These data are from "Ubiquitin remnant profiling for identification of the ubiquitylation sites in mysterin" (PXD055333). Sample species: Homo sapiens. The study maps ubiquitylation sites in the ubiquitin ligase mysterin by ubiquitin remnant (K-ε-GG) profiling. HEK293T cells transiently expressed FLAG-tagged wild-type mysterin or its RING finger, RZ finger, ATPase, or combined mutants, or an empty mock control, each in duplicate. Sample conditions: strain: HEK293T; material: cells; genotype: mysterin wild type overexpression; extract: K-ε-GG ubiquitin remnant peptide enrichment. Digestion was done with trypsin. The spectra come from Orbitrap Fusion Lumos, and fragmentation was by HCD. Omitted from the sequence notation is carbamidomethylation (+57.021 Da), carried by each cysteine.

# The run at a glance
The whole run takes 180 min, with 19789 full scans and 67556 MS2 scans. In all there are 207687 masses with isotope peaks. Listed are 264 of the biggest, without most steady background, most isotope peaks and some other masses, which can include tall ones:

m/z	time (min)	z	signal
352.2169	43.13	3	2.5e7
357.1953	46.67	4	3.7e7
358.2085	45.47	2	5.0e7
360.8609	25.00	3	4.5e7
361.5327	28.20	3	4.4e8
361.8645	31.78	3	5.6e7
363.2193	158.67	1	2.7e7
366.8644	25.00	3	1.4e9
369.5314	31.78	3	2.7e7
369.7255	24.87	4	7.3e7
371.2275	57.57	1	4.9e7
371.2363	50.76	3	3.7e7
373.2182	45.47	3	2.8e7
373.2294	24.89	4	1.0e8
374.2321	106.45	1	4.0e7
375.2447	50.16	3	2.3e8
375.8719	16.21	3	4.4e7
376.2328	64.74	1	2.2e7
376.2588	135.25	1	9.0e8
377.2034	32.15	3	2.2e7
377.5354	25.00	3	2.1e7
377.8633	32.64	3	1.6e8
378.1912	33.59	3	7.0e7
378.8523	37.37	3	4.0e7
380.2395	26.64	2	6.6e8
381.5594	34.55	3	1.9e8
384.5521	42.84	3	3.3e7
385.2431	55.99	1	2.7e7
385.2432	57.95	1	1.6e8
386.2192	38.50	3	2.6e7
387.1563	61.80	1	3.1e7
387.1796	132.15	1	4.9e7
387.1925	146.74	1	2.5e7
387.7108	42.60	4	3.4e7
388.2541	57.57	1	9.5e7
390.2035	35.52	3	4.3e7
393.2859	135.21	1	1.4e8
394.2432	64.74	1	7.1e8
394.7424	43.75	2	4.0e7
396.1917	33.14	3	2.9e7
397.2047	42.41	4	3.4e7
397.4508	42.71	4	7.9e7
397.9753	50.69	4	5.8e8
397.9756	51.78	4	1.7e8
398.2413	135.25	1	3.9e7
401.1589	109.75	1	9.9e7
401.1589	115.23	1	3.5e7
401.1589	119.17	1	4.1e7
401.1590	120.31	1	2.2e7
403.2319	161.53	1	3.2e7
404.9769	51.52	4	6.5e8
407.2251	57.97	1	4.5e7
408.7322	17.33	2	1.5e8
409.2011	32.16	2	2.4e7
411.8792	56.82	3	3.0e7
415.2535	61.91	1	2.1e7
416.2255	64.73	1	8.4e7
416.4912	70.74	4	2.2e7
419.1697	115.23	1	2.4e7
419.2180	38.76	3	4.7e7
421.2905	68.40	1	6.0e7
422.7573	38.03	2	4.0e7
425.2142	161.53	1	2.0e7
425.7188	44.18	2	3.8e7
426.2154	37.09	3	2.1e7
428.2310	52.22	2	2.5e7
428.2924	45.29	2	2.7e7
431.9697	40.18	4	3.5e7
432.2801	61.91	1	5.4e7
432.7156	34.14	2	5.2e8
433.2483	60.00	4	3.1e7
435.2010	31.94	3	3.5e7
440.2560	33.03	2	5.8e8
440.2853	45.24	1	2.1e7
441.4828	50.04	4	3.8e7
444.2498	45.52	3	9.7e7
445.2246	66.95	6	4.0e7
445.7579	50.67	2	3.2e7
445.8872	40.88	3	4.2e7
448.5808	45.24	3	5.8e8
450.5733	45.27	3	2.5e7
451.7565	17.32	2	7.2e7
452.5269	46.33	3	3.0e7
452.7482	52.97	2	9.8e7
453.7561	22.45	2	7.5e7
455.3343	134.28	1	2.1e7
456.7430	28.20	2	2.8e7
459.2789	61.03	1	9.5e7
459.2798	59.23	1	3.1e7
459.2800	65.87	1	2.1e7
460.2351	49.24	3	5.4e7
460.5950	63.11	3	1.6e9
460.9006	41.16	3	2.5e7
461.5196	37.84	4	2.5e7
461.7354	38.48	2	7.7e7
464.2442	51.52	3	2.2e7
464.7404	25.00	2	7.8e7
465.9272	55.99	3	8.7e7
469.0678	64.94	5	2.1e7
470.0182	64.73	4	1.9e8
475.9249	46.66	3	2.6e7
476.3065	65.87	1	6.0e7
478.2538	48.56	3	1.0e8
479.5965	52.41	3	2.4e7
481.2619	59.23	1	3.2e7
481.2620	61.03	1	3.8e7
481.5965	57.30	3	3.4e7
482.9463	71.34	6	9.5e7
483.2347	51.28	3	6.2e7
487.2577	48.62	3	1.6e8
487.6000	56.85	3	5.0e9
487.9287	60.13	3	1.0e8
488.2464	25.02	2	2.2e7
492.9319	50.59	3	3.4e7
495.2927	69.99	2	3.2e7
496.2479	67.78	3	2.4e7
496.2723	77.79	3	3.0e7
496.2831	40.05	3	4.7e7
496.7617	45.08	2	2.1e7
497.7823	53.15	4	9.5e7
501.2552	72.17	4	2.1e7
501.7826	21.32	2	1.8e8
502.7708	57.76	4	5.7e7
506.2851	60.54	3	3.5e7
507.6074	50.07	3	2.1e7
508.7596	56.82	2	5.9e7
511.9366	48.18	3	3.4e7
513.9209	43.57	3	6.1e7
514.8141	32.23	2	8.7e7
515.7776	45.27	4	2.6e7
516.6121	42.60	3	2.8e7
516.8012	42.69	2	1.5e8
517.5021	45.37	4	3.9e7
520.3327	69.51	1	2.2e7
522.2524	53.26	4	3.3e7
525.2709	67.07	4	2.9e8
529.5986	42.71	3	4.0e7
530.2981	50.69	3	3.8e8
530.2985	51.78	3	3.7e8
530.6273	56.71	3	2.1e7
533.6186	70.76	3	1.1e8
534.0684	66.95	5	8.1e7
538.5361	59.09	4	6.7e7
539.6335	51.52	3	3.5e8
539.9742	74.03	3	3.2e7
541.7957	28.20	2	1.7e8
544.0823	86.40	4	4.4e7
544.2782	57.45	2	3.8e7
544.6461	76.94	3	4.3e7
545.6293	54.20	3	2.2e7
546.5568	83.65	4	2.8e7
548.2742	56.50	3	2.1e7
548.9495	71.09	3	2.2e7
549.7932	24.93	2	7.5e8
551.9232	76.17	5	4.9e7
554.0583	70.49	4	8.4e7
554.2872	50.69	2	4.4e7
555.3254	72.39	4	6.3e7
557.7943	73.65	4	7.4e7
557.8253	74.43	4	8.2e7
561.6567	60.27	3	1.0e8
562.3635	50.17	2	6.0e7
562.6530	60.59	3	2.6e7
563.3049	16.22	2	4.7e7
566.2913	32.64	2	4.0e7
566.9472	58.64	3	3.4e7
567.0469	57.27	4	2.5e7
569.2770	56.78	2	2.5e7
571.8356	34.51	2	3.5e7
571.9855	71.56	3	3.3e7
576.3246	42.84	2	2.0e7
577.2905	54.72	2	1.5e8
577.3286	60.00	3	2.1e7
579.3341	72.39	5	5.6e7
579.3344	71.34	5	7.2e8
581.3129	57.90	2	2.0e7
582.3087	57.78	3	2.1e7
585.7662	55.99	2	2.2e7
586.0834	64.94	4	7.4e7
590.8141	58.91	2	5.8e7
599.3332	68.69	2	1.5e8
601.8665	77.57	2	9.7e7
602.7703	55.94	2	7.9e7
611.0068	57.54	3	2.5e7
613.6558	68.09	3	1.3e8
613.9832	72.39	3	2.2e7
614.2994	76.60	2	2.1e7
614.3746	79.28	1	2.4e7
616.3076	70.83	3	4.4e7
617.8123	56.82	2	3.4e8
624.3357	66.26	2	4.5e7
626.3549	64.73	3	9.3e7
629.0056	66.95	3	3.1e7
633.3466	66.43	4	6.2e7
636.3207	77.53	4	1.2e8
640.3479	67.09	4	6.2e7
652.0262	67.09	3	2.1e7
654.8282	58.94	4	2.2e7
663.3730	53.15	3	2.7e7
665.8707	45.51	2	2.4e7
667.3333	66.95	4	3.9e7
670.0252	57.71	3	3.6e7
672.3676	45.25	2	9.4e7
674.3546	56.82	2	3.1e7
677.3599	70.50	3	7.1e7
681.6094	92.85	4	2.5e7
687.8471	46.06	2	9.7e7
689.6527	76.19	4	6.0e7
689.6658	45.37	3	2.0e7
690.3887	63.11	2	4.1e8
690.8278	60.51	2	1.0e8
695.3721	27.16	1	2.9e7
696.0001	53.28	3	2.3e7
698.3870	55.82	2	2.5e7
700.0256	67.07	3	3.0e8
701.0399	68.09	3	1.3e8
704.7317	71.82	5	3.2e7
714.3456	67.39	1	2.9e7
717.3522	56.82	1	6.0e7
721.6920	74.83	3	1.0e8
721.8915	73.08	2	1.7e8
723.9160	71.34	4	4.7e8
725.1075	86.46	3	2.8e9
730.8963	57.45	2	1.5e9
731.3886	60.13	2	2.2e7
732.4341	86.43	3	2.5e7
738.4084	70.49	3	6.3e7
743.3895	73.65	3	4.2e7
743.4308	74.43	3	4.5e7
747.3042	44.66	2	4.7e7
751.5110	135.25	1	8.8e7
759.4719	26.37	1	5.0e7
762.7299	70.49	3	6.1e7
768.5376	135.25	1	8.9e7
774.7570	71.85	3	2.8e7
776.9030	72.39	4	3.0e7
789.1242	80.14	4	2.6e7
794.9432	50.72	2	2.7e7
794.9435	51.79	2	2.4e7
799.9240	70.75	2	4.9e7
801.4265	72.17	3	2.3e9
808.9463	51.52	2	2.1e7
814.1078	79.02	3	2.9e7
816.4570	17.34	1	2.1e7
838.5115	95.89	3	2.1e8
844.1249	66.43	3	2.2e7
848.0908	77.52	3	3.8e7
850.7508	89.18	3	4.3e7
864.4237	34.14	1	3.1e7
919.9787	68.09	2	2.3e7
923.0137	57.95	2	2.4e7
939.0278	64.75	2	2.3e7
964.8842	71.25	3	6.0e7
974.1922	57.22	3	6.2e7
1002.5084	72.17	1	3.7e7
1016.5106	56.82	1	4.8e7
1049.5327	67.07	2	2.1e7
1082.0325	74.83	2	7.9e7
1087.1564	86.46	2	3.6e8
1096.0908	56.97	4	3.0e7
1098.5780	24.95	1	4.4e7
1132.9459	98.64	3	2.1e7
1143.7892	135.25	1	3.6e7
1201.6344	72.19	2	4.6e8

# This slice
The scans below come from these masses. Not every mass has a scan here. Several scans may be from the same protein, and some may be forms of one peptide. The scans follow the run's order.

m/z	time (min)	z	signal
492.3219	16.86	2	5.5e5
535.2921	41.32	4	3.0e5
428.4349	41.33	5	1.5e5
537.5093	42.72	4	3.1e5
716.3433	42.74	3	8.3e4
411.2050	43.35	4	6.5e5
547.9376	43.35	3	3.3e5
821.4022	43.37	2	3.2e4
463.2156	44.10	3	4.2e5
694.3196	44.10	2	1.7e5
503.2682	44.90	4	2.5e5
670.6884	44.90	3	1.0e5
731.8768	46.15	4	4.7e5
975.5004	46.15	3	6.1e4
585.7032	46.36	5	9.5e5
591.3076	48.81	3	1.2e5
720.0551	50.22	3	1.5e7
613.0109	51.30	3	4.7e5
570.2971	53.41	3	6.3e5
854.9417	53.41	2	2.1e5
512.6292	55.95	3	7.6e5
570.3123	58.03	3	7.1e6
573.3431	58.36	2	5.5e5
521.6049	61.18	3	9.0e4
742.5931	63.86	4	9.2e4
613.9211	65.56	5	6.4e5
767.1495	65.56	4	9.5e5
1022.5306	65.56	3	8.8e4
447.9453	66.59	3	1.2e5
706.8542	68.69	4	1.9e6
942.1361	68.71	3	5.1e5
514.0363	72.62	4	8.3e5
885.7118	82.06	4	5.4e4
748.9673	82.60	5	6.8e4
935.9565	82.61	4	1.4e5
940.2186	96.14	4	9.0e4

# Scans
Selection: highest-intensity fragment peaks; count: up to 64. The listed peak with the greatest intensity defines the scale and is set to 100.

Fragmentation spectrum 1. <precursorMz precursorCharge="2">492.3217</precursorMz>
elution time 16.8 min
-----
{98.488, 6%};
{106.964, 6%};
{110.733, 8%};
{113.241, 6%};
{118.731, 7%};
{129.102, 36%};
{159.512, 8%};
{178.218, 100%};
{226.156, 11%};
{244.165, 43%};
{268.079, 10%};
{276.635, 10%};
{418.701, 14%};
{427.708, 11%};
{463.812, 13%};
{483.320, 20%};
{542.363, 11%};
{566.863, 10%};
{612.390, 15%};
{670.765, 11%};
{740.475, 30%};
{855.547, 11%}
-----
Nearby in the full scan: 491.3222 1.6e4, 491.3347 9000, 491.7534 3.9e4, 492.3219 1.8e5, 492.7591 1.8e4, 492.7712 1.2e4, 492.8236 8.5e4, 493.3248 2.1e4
Labelled peaks:
129.102 → y1-H2O
226.156 → y2-H2O
244.165 → y2
483.320 → p-H2O 2+
542.363 → y5
612.390 → b5
740.475 → b6
855.547 → y7
Suggested sequence: KAK[GG]VAKPK
P(correct): 80%
Lower-ranked matches: K[GG]AKVAKPK (15%)
From: Histone H1.2 (H1-2, P16403)

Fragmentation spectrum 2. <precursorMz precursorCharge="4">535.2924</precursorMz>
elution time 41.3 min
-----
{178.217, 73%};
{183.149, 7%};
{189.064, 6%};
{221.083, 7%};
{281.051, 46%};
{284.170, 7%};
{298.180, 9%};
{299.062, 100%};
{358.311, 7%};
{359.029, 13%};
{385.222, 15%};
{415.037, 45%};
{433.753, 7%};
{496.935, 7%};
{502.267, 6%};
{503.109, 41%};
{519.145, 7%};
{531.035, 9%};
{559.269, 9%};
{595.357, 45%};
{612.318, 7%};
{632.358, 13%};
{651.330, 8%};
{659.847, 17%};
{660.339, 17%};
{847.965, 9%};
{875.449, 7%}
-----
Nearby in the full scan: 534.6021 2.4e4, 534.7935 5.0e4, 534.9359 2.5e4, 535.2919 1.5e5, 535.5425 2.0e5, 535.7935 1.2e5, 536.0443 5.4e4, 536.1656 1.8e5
Labelled peaks:
284.170 → y2
298.180 → y5 2+
385.222 → y3
531.035 → p-NH3 4+
559.269 → b5
595.357 → y5
632.358 → y10 2+
651.330 → b12 2+
847.965 → y14 2+
875.449 → b8
Suggested sequence: KSDLDTSKPLSEK[GG]PITHK
P(correct): 90%
From: Solute carrier family 12 member 2 (SLC12A2, P55011)

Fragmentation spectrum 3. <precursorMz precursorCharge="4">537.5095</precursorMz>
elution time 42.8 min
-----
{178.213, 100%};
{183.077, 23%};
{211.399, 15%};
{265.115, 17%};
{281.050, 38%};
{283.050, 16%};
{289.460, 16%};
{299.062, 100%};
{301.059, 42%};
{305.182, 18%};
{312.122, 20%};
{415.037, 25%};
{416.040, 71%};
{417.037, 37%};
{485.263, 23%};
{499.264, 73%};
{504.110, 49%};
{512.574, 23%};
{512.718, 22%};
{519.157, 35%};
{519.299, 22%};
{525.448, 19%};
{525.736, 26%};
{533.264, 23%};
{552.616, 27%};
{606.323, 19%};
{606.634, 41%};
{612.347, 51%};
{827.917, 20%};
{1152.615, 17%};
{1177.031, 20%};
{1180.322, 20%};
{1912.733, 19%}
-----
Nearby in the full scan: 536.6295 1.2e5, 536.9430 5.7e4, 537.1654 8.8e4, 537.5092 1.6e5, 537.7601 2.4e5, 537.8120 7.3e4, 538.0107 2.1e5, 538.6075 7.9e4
Labelled peaks:
183.077 → b2-H2O
305.182 → y3
312.122 → b3-H2O
499.264 → y5
606.634 → y15 3+
612.347 → y6
827.917 → y14 2+
Suggested sequence: EAEYSDK[GG]HGQYLIGHGTK
P(correct): 90%
From: Ephrin type-B receptor 4 (EPHB4, P54760)

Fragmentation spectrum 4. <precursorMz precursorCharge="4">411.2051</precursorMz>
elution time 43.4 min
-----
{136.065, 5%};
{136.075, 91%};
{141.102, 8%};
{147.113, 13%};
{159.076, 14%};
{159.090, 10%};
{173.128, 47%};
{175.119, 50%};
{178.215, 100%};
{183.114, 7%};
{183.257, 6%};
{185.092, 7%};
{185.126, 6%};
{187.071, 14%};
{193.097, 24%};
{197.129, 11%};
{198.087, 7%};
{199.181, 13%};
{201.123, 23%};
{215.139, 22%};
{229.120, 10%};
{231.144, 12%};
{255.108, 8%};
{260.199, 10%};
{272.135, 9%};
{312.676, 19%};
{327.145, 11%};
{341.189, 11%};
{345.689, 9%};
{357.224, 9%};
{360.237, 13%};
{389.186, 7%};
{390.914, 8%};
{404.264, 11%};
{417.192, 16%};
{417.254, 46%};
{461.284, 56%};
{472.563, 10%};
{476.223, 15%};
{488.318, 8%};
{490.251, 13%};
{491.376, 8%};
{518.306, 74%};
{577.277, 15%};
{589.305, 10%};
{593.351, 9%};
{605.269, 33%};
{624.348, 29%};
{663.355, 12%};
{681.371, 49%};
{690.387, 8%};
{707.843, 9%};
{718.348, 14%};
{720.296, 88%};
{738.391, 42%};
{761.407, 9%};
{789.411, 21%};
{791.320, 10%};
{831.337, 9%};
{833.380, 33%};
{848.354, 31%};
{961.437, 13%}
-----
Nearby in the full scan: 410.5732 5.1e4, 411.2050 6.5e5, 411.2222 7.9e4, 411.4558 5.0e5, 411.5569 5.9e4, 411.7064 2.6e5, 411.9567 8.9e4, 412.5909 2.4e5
Labelled peaks:
136.075 → immonium Y
175.119 → y1
201.123 → a2
229.120 → b2
341.189 → y4 2+
357.224 → a3
417.192 → b7 2+
417.254 → y2
476.223 → internal DRFG
518.306 → y3
589.305 → b5
663.355 → y4-H2O
681.371 → y4
718.348 → b6
738.391 → y5
833.380 → b7
961.437 → b9
Suggested sequence: IDRFGEDAGYTK[GG]R
P(correct): 99%
From: Ubiquitin thioesterase OTU1 (YOD1, Q5VVQ6)

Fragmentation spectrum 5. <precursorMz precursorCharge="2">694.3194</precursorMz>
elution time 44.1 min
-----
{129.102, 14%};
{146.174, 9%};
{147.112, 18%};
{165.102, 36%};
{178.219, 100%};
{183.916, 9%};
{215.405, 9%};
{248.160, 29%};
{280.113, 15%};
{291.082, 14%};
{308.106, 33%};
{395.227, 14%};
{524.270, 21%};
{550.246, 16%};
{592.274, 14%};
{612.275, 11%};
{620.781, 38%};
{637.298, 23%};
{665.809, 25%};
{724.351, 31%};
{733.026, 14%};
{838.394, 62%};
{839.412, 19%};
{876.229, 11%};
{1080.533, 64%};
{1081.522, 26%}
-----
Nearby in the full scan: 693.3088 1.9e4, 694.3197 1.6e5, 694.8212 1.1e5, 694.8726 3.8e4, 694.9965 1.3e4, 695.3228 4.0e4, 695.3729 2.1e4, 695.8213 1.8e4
Labelled peaks:
129.102 → y1-H2O
147.112 → y1
248.160 → y2
280.113 → a2
308.106 → b2
395.227 → y3
524.270 → y4
550.246 → b3
612.275 → y9-NH3 2+
620.781 → y9 2+
724.351 → y6
838.394 → y7
1080.533 → y8
Suggested sequence: FCK[GG]NAEEFTK
P(correct): 99%
From: Ubiquitin-conjugating enzyme E2 L3 (UBE2L3, P68036) (or a close relative)

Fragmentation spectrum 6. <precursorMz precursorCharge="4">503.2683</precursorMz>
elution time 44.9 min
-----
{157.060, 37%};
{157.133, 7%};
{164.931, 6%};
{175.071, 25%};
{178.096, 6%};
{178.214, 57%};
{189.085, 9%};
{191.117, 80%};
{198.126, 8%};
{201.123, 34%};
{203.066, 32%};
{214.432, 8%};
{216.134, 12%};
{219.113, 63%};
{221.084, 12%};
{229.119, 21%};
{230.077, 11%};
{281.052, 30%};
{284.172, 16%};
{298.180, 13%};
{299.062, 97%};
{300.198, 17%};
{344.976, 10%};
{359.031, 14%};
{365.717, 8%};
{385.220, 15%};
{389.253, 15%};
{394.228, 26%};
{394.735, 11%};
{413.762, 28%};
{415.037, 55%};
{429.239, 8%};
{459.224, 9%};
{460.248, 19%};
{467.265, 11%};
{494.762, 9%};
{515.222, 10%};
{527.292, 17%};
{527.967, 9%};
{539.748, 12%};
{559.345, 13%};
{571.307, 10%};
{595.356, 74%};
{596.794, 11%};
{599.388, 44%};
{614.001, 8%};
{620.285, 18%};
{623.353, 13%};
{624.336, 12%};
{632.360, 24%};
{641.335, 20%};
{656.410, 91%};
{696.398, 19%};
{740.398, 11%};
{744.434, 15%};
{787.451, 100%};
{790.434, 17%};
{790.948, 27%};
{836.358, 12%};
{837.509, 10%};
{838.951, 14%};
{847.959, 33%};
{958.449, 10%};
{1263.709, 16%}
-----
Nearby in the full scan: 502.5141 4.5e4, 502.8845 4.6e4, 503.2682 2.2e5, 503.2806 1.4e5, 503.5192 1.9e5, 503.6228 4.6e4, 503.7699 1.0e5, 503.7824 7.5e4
Relative to scan 2, the neutral mass is about 128.10 Da lighter. Shared peaks include that scan's y2, y3, y5, y5 2+, y10 2+ and y14 2+.
Labelled peaks:
175.071 → a2
203.066 → b2
284.172 → y2
298.180 → y5 2+
385.220 → y3
459.224 → internal SEK[GG]
527.292 → y8 2+
595.356 → y5
623.353 → y10-H2O 2+
632.360 → y10 2+
696.398 → y11 2+
790.434 → y13 2+
837.509 → y6
838.951 → y14-H2O 2+
847.959 → y14 2+
1263.709 → y10
Suggested sequence: SDLDTSKPLSEK[GG]PITHK
P(correct): 99%
From: Solute carrier family 12 member 2 (SLC12A2, P55011)

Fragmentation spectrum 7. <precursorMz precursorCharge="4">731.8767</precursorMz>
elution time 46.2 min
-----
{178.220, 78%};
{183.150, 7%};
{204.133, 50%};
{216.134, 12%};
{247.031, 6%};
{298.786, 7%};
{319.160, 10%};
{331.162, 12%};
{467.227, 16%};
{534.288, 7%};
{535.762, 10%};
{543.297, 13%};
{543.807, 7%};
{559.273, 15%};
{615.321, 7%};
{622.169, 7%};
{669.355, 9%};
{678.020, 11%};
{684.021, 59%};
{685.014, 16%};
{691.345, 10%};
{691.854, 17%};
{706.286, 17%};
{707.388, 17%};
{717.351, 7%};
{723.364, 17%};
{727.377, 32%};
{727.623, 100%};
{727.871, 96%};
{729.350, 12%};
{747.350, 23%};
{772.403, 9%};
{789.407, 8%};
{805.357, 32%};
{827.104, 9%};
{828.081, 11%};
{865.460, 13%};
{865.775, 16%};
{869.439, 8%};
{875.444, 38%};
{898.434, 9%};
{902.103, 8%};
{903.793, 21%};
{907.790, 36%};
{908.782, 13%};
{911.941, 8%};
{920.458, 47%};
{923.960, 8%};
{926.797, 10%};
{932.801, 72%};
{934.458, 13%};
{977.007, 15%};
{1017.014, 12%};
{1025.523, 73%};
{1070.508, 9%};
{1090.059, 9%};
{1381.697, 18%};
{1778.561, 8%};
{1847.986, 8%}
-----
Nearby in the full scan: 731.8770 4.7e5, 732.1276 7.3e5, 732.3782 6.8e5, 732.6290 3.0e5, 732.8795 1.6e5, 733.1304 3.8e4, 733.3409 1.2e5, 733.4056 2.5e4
Compared with scan 2, the neutral mass is about 786.34 Da heavier. Shared peaks include that scan's b5 and b8. Moved by the same mass, divided by the ion's charge: scan 2's y2 to 1070.508 (y9 here), y5 to 1381.697 (y12 here), y5 2+ to 691.345 (y12 2+ here), y10 2+ to 1025.523 (y17 2+ here).
Labelled peaks:
204.133 → y2
216.134 → b2
319.160 → y3
331.162 → b3
467.227 → y8 2+
534.288 → b10-H2O 2+
535.762 → y9 2+
543.297 → b10 2+
559.273 → b5
669.355 → internal PLSEK[GG]
684.021 → y17 3+
691.345 → y12 2+
706.286 → y6
707.388 → b18 3+
727.377 → p-H2O 4+
727.623 → p-NH3 4+
727.871 → p-NH3 4+ isotope
729.350 → b7-H2O
747.350 → b7
772.403 → b13 2+
789.407 → y20 3+
805.357 → y7
865.460 → y22 3+
869.439 → b22 3+
875.444 → b8
903.793 → y23 3+
907.790 → b23 3+
911.941 → y15-NH3 2+
920.458 → y15 2+
926.797 → b24 3+
932.801 → y24 3+
977.007 → y16 2+
1017.014 → y17-NH3 2+
1025.523 → y17 2+
1070.508 → y9
1381.697 → y12
Suggested sequence: KSDLDTSKPLSEK[GG]PITHKVEEEDGK
P(correct): 99%
From: Solute carrier family 12 member 2 (SLC12A2, P55011)

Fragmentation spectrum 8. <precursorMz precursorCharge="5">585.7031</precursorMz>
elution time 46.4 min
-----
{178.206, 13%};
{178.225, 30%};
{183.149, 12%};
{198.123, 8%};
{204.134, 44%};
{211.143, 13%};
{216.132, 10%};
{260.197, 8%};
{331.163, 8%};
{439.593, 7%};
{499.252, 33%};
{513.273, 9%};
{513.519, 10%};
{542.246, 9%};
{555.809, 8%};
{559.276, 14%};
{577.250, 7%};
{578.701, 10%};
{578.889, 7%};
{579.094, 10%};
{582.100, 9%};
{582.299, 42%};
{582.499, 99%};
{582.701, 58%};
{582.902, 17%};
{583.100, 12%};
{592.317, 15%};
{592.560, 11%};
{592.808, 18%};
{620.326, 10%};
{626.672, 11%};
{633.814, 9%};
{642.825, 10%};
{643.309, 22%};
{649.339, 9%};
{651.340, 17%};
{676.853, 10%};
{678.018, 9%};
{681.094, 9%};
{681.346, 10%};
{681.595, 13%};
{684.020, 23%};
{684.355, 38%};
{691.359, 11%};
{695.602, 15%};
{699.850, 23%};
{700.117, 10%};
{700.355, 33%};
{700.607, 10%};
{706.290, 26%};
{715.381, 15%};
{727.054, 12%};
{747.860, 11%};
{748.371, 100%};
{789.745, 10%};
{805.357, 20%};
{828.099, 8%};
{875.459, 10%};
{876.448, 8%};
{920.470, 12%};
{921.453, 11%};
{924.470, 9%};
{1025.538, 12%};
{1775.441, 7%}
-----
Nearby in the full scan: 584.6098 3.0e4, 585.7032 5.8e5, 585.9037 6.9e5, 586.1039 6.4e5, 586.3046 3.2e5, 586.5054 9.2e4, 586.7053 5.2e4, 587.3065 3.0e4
Same neutral mass as scan 7, in a different charge state and at about the same time. A modification may sit on another residue here, which would move the fragments between the two sites. Recurring here: scan 7's b5, b8, y2, y6, y7, y15 2+, y17 2+ and y17 3+.
Labelled peaks:
183.149 → internal PL-CO
198.123 → b2-H2O
204.134 → y2
211.143 → internal PL
216.132 → b2
331.163 → b3
499.252 → y12 3+
542.246 → b5-NH3
559.276 → b5
577.250 → y5
582.100 → p-H2O 5+
582.299 → p-NH3 5+
582.499 → p-NH3 5+ isotope
582.701 → p-NH3 5+ 2nd isotope
582.902 → p-NH3 5+ 3rd isotope
626.672 → b17 3+
642.825 → b12-NH3 2+
643.309 → y10 2+
651.340 → b12 2+
684.020 → y17 3+
684.355 → y17 3+ isotope
699.850 → y11 2+
700.355 → y11 2+ isotope
706.290 → y6
715.381 → b13 2+
748.371 → y12 2+
805.357 → y7
875.459 → b8
920.470 → y15 2+
1025.538 → y17 2+
Suggested sequence: KSDLDTSKPLSEKPITHK[GG]VEEEDGK
P(correct): 99%
From: Solute carrier family 12 member 2 (SLC12A2, P55011)

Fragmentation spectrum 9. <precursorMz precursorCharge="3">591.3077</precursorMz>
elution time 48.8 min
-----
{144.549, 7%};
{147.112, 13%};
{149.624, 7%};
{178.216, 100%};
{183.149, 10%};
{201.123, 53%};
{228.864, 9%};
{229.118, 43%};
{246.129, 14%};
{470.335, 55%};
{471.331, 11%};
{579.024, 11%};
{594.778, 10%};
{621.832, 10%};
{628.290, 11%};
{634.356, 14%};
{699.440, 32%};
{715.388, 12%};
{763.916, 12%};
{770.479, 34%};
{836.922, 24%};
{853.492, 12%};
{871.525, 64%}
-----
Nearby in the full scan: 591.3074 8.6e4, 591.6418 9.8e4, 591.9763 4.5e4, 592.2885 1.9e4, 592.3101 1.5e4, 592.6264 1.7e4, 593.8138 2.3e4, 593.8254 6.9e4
Labelled peaks:
147.112 → y1
201.123 → a2
229.118 → b2
470.335 → y4
634.356 → y11-H2O 2+
699.440 → y6
770.479 → y7
836.922 → y14 2+
871.525 → y8
Suggested sequence: VEEEDGK[GG]TATQPLLK
P(correct): 99%
From: Solute carrier family 12 member 2 (SLC12A2, P55011)

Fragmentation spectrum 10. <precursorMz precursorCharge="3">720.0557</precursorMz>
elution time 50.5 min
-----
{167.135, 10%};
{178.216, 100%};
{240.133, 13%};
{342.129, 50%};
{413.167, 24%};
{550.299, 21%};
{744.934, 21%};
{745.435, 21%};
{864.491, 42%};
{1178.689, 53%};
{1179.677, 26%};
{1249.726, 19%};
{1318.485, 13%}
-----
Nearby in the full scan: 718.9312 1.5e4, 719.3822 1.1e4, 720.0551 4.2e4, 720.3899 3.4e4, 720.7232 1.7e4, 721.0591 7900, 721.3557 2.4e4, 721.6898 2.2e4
Labelled peaks:
240.133 → internal APA
342.129 → b3-H2O
413.167 → b4-H2O
744.934 → y14 2+
745.435 → y14 2+ isotope
864.491 → y17 2+
1178.689 → y10
1249.726 → y11
Suggested sequence: [Acetyl]-SETAPAAPAAAPPAEKAPVK[GG]K
P(correct): 40%
Lower-ranked matches: [Acetyl]-SETAPAAPAAAPPAEK[GG]APVKK (20%); another sequence or form (40%)
From: Histone H1.2 (H1-2, P16403), if the peptide is right

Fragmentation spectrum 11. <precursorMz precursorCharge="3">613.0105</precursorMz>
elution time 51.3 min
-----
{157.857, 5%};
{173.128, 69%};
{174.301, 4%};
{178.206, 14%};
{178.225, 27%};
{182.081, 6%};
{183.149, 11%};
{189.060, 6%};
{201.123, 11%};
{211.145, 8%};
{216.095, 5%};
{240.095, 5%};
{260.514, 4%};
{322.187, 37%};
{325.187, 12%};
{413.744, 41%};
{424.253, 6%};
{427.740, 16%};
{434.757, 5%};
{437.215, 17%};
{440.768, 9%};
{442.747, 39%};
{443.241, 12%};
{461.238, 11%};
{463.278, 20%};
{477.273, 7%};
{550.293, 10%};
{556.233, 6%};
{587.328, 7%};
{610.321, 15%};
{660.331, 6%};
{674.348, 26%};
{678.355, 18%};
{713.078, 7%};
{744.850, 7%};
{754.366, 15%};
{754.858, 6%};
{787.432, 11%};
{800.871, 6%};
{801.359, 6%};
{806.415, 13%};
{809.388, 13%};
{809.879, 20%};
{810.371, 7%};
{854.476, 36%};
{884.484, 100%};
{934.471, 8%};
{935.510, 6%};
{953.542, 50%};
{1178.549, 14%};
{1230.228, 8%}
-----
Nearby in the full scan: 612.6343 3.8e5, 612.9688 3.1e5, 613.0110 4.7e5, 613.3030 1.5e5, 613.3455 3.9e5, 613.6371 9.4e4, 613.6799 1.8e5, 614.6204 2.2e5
Labelled peaks:
325.187 → internal PLN
424.253 → internal VPLN
427.740 → b7 2+
442.747 → y8 2+
461.238 → y4
477.273 → b8 2+
610.321 → internal PLNVAD
674.348 → y6
787.432 → y7
854.476 → b7
884.484 → y8
953.542 → b8
Suggested sequence: K[GG]ESKGPIVPLNVADQK
P(correct): 50%
Lower-ranked matches: KESK[GG]GPIVPLNVADQK (40%)
From: Solute carrier family 12 member 2 (SLC12A2, P55011)

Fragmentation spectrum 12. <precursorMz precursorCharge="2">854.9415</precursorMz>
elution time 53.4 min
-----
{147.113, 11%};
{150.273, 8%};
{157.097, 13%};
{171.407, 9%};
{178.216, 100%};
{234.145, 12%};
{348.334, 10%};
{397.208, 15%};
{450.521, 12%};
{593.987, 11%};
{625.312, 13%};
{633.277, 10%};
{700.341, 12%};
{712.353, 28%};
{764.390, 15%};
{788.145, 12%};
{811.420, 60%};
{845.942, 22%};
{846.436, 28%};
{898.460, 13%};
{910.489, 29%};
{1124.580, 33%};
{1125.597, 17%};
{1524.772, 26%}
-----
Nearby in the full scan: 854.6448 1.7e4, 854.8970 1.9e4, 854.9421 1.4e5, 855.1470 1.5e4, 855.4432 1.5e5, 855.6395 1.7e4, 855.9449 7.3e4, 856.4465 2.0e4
Labelled peaks:
147.113 → y1
157.097 → a2
234.145 → y2
397.208 → y3
625.312 → y5
712.353 → y6
811.420 → y7
845.942 → p-H2O 2+
846.436 → p-NH3 2+
898.460 → b8
910.489 → y8
1124.580 → y10
1524.772 → y13
Suggested sequence: SPGTK[GG]DVVVSVEYSK
P(correct): 99%
From: Solute carrier family 12 member 2 (SLC12A2, P55011)

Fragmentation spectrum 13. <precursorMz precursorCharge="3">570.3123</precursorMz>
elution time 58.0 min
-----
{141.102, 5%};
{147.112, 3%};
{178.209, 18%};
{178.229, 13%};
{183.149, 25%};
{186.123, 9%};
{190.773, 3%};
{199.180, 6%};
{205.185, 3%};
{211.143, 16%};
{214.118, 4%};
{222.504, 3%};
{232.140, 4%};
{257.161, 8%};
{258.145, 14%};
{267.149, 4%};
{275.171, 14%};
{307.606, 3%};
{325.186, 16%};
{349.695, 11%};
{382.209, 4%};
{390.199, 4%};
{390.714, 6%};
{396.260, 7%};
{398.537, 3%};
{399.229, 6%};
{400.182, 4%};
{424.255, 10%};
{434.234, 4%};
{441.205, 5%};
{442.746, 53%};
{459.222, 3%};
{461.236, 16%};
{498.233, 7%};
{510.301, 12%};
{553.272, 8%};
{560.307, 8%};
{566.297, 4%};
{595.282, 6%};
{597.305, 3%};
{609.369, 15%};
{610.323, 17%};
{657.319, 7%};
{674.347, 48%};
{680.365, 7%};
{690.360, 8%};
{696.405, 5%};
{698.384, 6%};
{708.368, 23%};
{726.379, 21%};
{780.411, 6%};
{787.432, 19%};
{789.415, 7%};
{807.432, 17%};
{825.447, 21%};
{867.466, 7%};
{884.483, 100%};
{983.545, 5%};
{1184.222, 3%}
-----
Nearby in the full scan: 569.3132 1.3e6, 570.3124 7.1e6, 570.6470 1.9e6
Labelled peaks:
147.112 → y1
183.149 → internal PI-CO
186.123 → internal NV-CO
211.143 → internal PI
214.118 → internal NV
257.161 → y2-H2O
258.145 → y2-NH3
275.171 → y2
325.186 → internal PLN
390.199 → y3
400.182 → internal NVAD
424.255 → internal VPLN
434.234 → y8-NH3 2+
441.205 → b3-H2O
442.746 → y8 2+
459.222 → b3
461.236 → y4
498.233 → b4-H2O
510.301 → internal K[GG]GPI
560.307 → y5
595.282 → b5-H2O
610.323 → internal PLNVAD
657.319 → y6-NH3
674.347 → y6
698.384 → a6
708.368 → b6-H2O
726.379 → b6
787.432 → y7
807.432 → b7-H2O
825.447 → b7
867.466 → y8-NH3
884.483 → y8
983.545 → y9
Suggested sequence: ESK[GG]GPIVPLNVADQK
P(correct): 99%
From: Solute carrier family 12 member 2 (SLC12A2, P55011)

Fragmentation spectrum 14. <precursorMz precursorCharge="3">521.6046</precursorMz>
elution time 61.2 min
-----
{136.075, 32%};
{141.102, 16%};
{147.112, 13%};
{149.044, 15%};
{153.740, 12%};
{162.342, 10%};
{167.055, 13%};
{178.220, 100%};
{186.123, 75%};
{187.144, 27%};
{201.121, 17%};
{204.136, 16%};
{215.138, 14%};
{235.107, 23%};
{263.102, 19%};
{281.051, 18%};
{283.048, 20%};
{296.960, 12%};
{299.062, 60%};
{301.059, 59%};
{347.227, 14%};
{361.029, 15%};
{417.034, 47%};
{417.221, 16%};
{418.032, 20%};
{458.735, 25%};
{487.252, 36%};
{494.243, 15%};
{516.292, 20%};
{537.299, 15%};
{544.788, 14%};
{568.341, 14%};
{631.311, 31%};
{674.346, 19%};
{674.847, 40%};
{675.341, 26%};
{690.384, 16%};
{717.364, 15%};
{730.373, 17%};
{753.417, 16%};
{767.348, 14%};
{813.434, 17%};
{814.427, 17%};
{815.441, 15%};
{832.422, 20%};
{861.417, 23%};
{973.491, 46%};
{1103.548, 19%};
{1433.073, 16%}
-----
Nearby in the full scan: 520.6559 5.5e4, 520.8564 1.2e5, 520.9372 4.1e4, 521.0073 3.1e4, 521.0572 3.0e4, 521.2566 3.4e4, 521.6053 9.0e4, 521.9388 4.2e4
Labelled peaks:
147.112 → y1
186.123 → y2-H2O
204.136 → y2
235.107 → a2
263.102 → b2
458.735 → y7 2+
487.252 → y8 2+
973.491 → y8
Suggested sequence: FDITIGPK[GG]QNMGK
P(correct): 70%
Lower-ranked matches: FDITIGPKQNMGK[GG] (20%)
From: AP-3 complex subunit mu-1 (AP3M1, Q9Y2T2)

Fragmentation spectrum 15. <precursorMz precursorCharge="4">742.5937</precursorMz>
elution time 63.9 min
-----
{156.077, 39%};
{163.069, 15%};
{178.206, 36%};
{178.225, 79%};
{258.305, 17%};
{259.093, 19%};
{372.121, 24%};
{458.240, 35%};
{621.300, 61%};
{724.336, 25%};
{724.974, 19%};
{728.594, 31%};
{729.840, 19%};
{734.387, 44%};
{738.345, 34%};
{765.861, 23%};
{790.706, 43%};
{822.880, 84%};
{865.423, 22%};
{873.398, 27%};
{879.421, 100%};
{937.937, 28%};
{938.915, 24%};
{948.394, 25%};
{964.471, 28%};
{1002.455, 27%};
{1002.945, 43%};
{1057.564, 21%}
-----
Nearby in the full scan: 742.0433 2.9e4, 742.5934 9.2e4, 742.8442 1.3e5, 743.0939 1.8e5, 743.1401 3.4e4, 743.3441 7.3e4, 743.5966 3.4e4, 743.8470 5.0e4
Labelled peaks:
156.077 → y1
259.093 → internal EE
458.240 → y4
621.300 → y5
734.387 → y6
738.345 → p-NH3 4+
822.880 → b13 2+
873.398 → b14 2+
937.937 → b15 2+
964.471 → y8
1002.455 → b16 2+
Suggested sequence: K[GG]SLLSHEFQDETDTEEETLYSSKH
P(correct): 90%
From: Carboxypeptidase D (CPD, O75976)

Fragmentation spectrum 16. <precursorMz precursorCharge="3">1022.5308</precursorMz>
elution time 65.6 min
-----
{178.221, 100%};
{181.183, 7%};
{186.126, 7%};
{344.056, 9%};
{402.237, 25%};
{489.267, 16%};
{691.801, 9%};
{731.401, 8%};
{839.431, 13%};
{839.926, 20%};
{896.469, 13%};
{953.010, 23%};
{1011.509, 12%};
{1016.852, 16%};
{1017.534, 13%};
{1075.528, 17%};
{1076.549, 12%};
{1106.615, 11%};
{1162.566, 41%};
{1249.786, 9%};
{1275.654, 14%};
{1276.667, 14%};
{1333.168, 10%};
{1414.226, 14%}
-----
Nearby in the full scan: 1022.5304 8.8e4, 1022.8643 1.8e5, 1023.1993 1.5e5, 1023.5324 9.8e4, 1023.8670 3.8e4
Labelled peaks:
402.237 → y4
489.267 → y5
731.401 → y6
839.431 → b15 2+
839.926 → b15 2+ isotope
1016.852 → p-NH3 3+
1075.528 → y9
1106.615 → b10
1162.566 → y10
1275.654 → y11
1276.667 → y11 isotope
Suggested sequence: LKEGLDISHLQGQEELLSSQEK[GG]SPGTK
P(correct): 90%
From: Solute carrier family 12 member 2 (SLC12A2, P55011)

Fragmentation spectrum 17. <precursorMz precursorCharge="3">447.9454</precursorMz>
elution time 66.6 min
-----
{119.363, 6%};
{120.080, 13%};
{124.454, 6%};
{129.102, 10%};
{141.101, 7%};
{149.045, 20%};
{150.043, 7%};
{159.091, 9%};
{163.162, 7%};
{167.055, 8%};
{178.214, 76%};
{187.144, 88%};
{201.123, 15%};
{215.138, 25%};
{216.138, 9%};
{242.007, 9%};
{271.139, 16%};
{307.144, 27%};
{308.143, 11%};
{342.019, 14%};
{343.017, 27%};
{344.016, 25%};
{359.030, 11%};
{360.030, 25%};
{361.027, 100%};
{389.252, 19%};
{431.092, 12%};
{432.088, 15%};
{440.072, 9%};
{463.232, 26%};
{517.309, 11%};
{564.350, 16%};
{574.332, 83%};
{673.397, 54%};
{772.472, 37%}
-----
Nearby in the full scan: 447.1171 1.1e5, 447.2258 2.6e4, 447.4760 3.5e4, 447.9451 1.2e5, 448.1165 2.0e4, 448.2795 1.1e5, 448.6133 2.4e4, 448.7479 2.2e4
Labelled peaks:
187.144 → a2
215.138 → b2
389.252 → y3
517.309 → y4
564.350 → y9 2+
574.332 → y5
673.397 → y6
772.472 → y7
Suggested sequence: TLLK[GG]VVGQLTR
P(correct): 99%
From: PRKC apoptosis WT1 regulator protein (PAWR, Q96IZ0)

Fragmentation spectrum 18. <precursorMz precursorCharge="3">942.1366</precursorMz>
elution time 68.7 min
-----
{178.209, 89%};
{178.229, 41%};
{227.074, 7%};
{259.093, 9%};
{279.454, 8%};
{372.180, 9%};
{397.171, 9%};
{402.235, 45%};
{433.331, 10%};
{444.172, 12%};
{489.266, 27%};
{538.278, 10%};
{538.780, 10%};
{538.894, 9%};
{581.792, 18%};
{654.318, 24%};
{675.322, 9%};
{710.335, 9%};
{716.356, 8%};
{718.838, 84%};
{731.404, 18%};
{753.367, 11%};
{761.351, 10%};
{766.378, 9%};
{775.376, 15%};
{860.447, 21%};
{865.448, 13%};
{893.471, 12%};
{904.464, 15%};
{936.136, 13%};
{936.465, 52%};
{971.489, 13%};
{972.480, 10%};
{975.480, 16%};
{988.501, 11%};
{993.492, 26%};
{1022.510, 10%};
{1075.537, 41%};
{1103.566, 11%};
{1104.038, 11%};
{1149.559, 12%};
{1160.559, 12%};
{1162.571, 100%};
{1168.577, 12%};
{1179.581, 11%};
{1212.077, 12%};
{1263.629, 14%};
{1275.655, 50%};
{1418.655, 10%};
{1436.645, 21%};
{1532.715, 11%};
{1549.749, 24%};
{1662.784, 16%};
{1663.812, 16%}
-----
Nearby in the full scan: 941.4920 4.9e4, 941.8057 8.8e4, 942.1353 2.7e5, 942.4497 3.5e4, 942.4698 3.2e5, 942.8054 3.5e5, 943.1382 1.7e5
Relative to scan 16, this peptide measures about 241.18 Da lighter. Shared peaks include that scan's y4, y5, y6, y9, y10 and y11. Moved by the same mass, divided by the ion's charge: scan 16's b10 to 865.448 (b8 here), b15 2+ to 718.838 (b13 2+ here).
Labelled peaks:
259.093 → internal EE
372.180 → internal EEL
397.171 → b4-H2O
402.235 → y4
444.172 → internal GQEE
489.266 → y5
538.278 → y9 2+
538.780 → y9 2+ isotope
581.792 → y10 2+
654.318 → b12 2+
710.335 → b13-NH3 2+
718.838 → b13 2+
731.404 → y6
766.378 → b14-H2O 2+
775.376 → b14 2+
860.447 → y7
865.448 → b8
936.136 → p-H2O 3+
936.465 → p-NH3 3+
971.489 → y8-NH3
975.480 → b9-H2O
988.501 → y8
993.492 → b9
1075.537 → y9
1160.559 → b11-H2O
1162.571 → y10
1168.577 → b20 2+
1212.077 → b21 2+
1275.655 → y11
1418.655 → b13-H2O
1436.645 → b13
1532.715 → b14-NH3
1549.749 → b14
Suggested sequence: EGLDISHLQGQEELLSSQEK[GG]SPGTK
P(correct): 99%
From: Solute carrier family 12 member 2 (SLC12A2, P55011)

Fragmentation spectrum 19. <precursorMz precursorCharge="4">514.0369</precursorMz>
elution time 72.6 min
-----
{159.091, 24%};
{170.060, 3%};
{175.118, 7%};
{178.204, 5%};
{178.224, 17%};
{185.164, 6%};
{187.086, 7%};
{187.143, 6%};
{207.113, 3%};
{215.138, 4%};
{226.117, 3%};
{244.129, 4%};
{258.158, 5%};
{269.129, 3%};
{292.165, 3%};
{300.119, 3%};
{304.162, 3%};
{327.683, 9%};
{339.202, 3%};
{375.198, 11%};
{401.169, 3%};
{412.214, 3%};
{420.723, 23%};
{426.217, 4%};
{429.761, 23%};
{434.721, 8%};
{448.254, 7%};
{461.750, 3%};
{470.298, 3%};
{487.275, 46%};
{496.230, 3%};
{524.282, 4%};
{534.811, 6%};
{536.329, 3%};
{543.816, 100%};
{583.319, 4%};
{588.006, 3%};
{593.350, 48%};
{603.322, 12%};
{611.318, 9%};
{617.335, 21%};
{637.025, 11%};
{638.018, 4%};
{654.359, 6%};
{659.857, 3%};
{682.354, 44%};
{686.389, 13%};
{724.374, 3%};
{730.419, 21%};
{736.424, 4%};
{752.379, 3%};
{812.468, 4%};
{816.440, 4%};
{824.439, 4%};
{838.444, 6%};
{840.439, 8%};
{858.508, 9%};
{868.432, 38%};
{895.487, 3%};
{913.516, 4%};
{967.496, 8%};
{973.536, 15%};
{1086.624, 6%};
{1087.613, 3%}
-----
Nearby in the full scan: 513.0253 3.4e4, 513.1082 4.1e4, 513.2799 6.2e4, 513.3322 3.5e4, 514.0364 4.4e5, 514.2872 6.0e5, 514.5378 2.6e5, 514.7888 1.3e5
Labelled peaks: nothing assigned
Suggested sequence: none found

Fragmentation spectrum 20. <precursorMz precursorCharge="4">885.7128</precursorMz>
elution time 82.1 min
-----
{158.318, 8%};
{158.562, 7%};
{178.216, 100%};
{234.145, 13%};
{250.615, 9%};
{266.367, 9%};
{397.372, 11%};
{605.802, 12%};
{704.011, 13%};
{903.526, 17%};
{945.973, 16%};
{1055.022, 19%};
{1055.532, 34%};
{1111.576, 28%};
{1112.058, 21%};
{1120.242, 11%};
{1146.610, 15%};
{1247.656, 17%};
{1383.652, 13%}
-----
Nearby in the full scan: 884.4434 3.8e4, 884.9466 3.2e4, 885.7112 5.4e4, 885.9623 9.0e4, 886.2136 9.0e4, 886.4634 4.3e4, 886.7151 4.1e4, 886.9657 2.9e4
Labelled peaks:
234.145 → y2
903.526 → y8
945.973 → b18 2+
1055.022 → b20 2+
1055.532 → b20 2+ isotope
1111.576 → b21 2+
1146.610 → y10
1247.656 → y11
Suggested sequence: VANDNAPEHALRPGFLSTFALATDQGSK[GG]LGLSK
P(correct): 60%
Lower-ranked matches: another sequence or form (40%)
From: Ragulator complex protein LAMTOR3 (LAMTOR3, Q9UHA4), if the peptide is right

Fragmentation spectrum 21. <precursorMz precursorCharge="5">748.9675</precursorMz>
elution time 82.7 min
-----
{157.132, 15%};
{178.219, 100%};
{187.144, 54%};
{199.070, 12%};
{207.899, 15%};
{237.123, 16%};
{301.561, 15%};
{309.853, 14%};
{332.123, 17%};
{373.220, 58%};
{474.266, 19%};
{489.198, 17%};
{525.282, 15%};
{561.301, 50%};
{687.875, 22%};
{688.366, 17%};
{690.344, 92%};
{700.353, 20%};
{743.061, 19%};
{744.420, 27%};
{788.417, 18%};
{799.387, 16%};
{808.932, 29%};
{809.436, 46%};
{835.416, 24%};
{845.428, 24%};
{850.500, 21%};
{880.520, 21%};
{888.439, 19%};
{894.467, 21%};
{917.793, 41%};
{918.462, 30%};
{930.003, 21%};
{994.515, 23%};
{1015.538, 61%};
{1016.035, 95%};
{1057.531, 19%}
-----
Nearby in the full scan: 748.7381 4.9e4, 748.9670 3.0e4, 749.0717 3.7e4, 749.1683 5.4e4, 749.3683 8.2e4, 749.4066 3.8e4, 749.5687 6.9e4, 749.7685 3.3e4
Labelled peaks:
373.220 → y3
474.266 → y4
489.198 → internal PFED
561.301 → y5
687.875 → b12 2+
690.344 → y6
744.420 → b13 2+
808.932 → b14 2+
809.436 → b14 2+ isotope
880.520 → b8
917.793 → b23 3+
930.003 → b15 2+
994.515 → b16 2+
Suggested sequence: LLRPSLAELHDELEK[GG]EPFEDGFANGEESTPTR
P(correct): 90%
From: Solute carrier family 12 member 2 (SLC12A2, P55011)

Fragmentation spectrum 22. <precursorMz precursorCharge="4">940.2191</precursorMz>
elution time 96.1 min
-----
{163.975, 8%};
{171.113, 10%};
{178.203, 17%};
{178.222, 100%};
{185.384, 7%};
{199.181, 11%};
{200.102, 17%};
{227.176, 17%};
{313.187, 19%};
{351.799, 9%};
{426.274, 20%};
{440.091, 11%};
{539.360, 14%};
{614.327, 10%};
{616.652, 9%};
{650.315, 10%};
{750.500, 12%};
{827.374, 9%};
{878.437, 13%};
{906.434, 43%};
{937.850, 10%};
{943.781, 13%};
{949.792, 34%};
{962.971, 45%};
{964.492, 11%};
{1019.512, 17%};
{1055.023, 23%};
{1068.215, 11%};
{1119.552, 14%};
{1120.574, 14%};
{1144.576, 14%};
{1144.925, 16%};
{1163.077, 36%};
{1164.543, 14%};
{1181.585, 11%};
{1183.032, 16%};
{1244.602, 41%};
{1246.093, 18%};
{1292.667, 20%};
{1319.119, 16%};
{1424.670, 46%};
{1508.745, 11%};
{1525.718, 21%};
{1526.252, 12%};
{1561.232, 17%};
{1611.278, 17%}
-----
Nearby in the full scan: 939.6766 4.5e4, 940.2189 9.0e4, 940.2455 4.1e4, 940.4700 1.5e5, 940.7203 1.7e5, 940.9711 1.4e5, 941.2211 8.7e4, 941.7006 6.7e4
Labelled peaks:
199.181 → a2
227.176 → b2
313.187 → internal IAQ
426.274 → b4
539.360 → b5
906.434 → y13 2+
949.792 → y22 3+
962.971 → y14 2+
1019.512 → y15 2+
1055.023 → y16 2+
1119.552 → y17 2+
1163.077 → y18 2+
1244.602 → y19 2+
Suggested sequence: LIAQIVASDPDFYSEAILGK[GG]TNQEYCDWIKR
P(correct): 55%
Lower-ranked matches: LIAQIVASDPDFYSEAILGKTNQEYCDWIK[GG]R (35%)
From: Ubiquitin thioesterase OTU1 (YOD1, Q5VVQ6)

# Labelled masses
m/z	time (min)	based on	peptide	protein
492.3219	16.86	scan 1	KAK[GG]VAKPK (site uncertain)	H1-2
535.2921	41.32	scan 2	KSDLDTSKPLSEK[GG]PITHK	SLC12A2
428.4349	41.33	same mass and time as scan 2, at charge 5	KSDLDTSKPLSEK[GG]PITHK	SLC12A2
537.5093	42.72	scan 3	EAEYSDK[GG]HGQYLIGHGTK	EPHB4
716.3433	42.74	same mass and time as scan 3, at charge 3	EAEYSDK[GG]HGQYLIGHGTK	EPHB4
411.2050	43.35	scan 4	IDRFGEDAGYTK[GG]R	YOD1
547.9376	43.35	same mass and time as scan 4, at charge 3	IDRFGEDAGYTK[GG]R	YOD1
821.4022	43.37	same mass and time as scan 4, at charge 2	IDRFGEDAGYTK[GG]R	YOD1
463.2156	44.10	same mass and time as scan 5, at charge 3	FCK[GG]NAEEFTK	UBE2L3 (or a close relative)
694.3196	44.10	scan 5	FCK[GG]NAEEFTK	UBE2L3 (or a close relative)
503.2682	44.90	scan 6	SDLDTSKPLSEK[GG]PITHK	SLC12A2
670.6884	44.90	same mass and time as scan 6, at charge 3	SDLDTSKPLSEK[GG]PITHK	SLC12A2
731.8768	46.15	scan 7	KSDLDTSKPLSEK[GG]PITHKVEEEDGK	SLC12A2
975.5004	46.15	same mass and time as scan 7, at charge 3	KSDLDTSKPLSEK[GG]PITHKVEEEDGK	SLC12A2
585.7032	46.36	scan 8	KSDLDTSKPLSEKPITHK[GG]VEEEDGK	SLC12A2
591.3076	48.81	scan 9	VEEEDGK[GG]TATQPLLK	SLC12A2
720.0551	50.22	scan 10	[Acetyl]-SETAPAAPAAAPPAEKAPVK[GG]K (only a guess)	H1-2, if the peptide is right
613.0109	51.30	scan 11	K[GG]ESKGPIVPLNVADQK (site uncertain)	SLC12A2
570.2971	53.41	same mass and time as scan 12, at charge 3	SPGTK[GG]DVVVSVEYSK	SLC12A2
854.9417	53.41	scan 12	SPGTK[GG]DVVVSVEYSK	SLC12A2
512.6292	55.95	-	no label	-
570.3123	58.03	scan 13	ESK[GG]GPIVPLNVADQK	SLC12A2
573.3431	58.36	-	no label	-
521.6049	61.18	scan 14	FDITIGPK[GG]QNMGK (site uncertain)	AP3M1
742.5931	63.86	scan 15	K[GG]SLLSHEFQDETDTEEETLYSSKH	CPD
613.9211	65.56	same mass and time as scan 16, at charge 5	LKEGLDISHLQGQEELLSSQEK[GG]SPGTK	SLC12A2
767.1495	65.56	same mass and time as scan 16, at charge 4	LKEGLDISHLQGQEELLSSQEK[GG]SPGTK	SLC12A2
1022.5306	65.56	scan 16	LKEGLDISHLQGQEELLSSQEK[GG]SPGTK	SLC12A2
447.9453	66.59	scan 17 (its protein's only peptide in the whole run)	TLLK[GG]VVGQLTR	PAWR (rests on one peptide)
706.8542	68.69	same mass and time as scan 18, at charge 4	EGLDISHLQGQEELLSSQEK[GG]SPGTK	SLC12A2
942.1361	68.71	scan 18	EGLDISHLQGQEELLSSQEK[GG]SPGTK	SLC12A2
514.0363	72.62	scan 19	no label	-
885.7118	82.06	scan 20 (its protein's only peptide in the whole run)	VANDNAPEHALRPGFLSTFALATDQGSK[GG]LGLSK (uncertain)	LAMTOR3, if the peptide is right (rests on one peptide)
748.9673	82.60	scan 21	LLRPSLAELHDELEK[GG]EPFEDGFANGEESTPTR	SLC12A2
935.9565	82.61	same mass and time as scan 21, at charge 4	LLRPSLAELHDELEK[GG]EPFEDGFANGEESTPTR	SLC12A2
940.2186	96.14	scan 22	LIAQIVASDPDFYSEAILGK[GG]TNQEYCDWIKR (site uncertain)	YOD1

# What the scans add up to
- Scans 2, 6, 7, 8, 9, 11, 12, 13, 16, 18 and 21: 10 peptides of Solute carrier family 12 member 2 (SLC12A2, P55011). These scans cover residues 238-269 and 922-1007 of its 1212 residues.
- Scans 4 and 22: 2 peptides of Ubiquitin thioesterase OTU1 (YOD1, Q5VVQ6). These scans cover residues 185-215 and 246-258 of its 348 residues.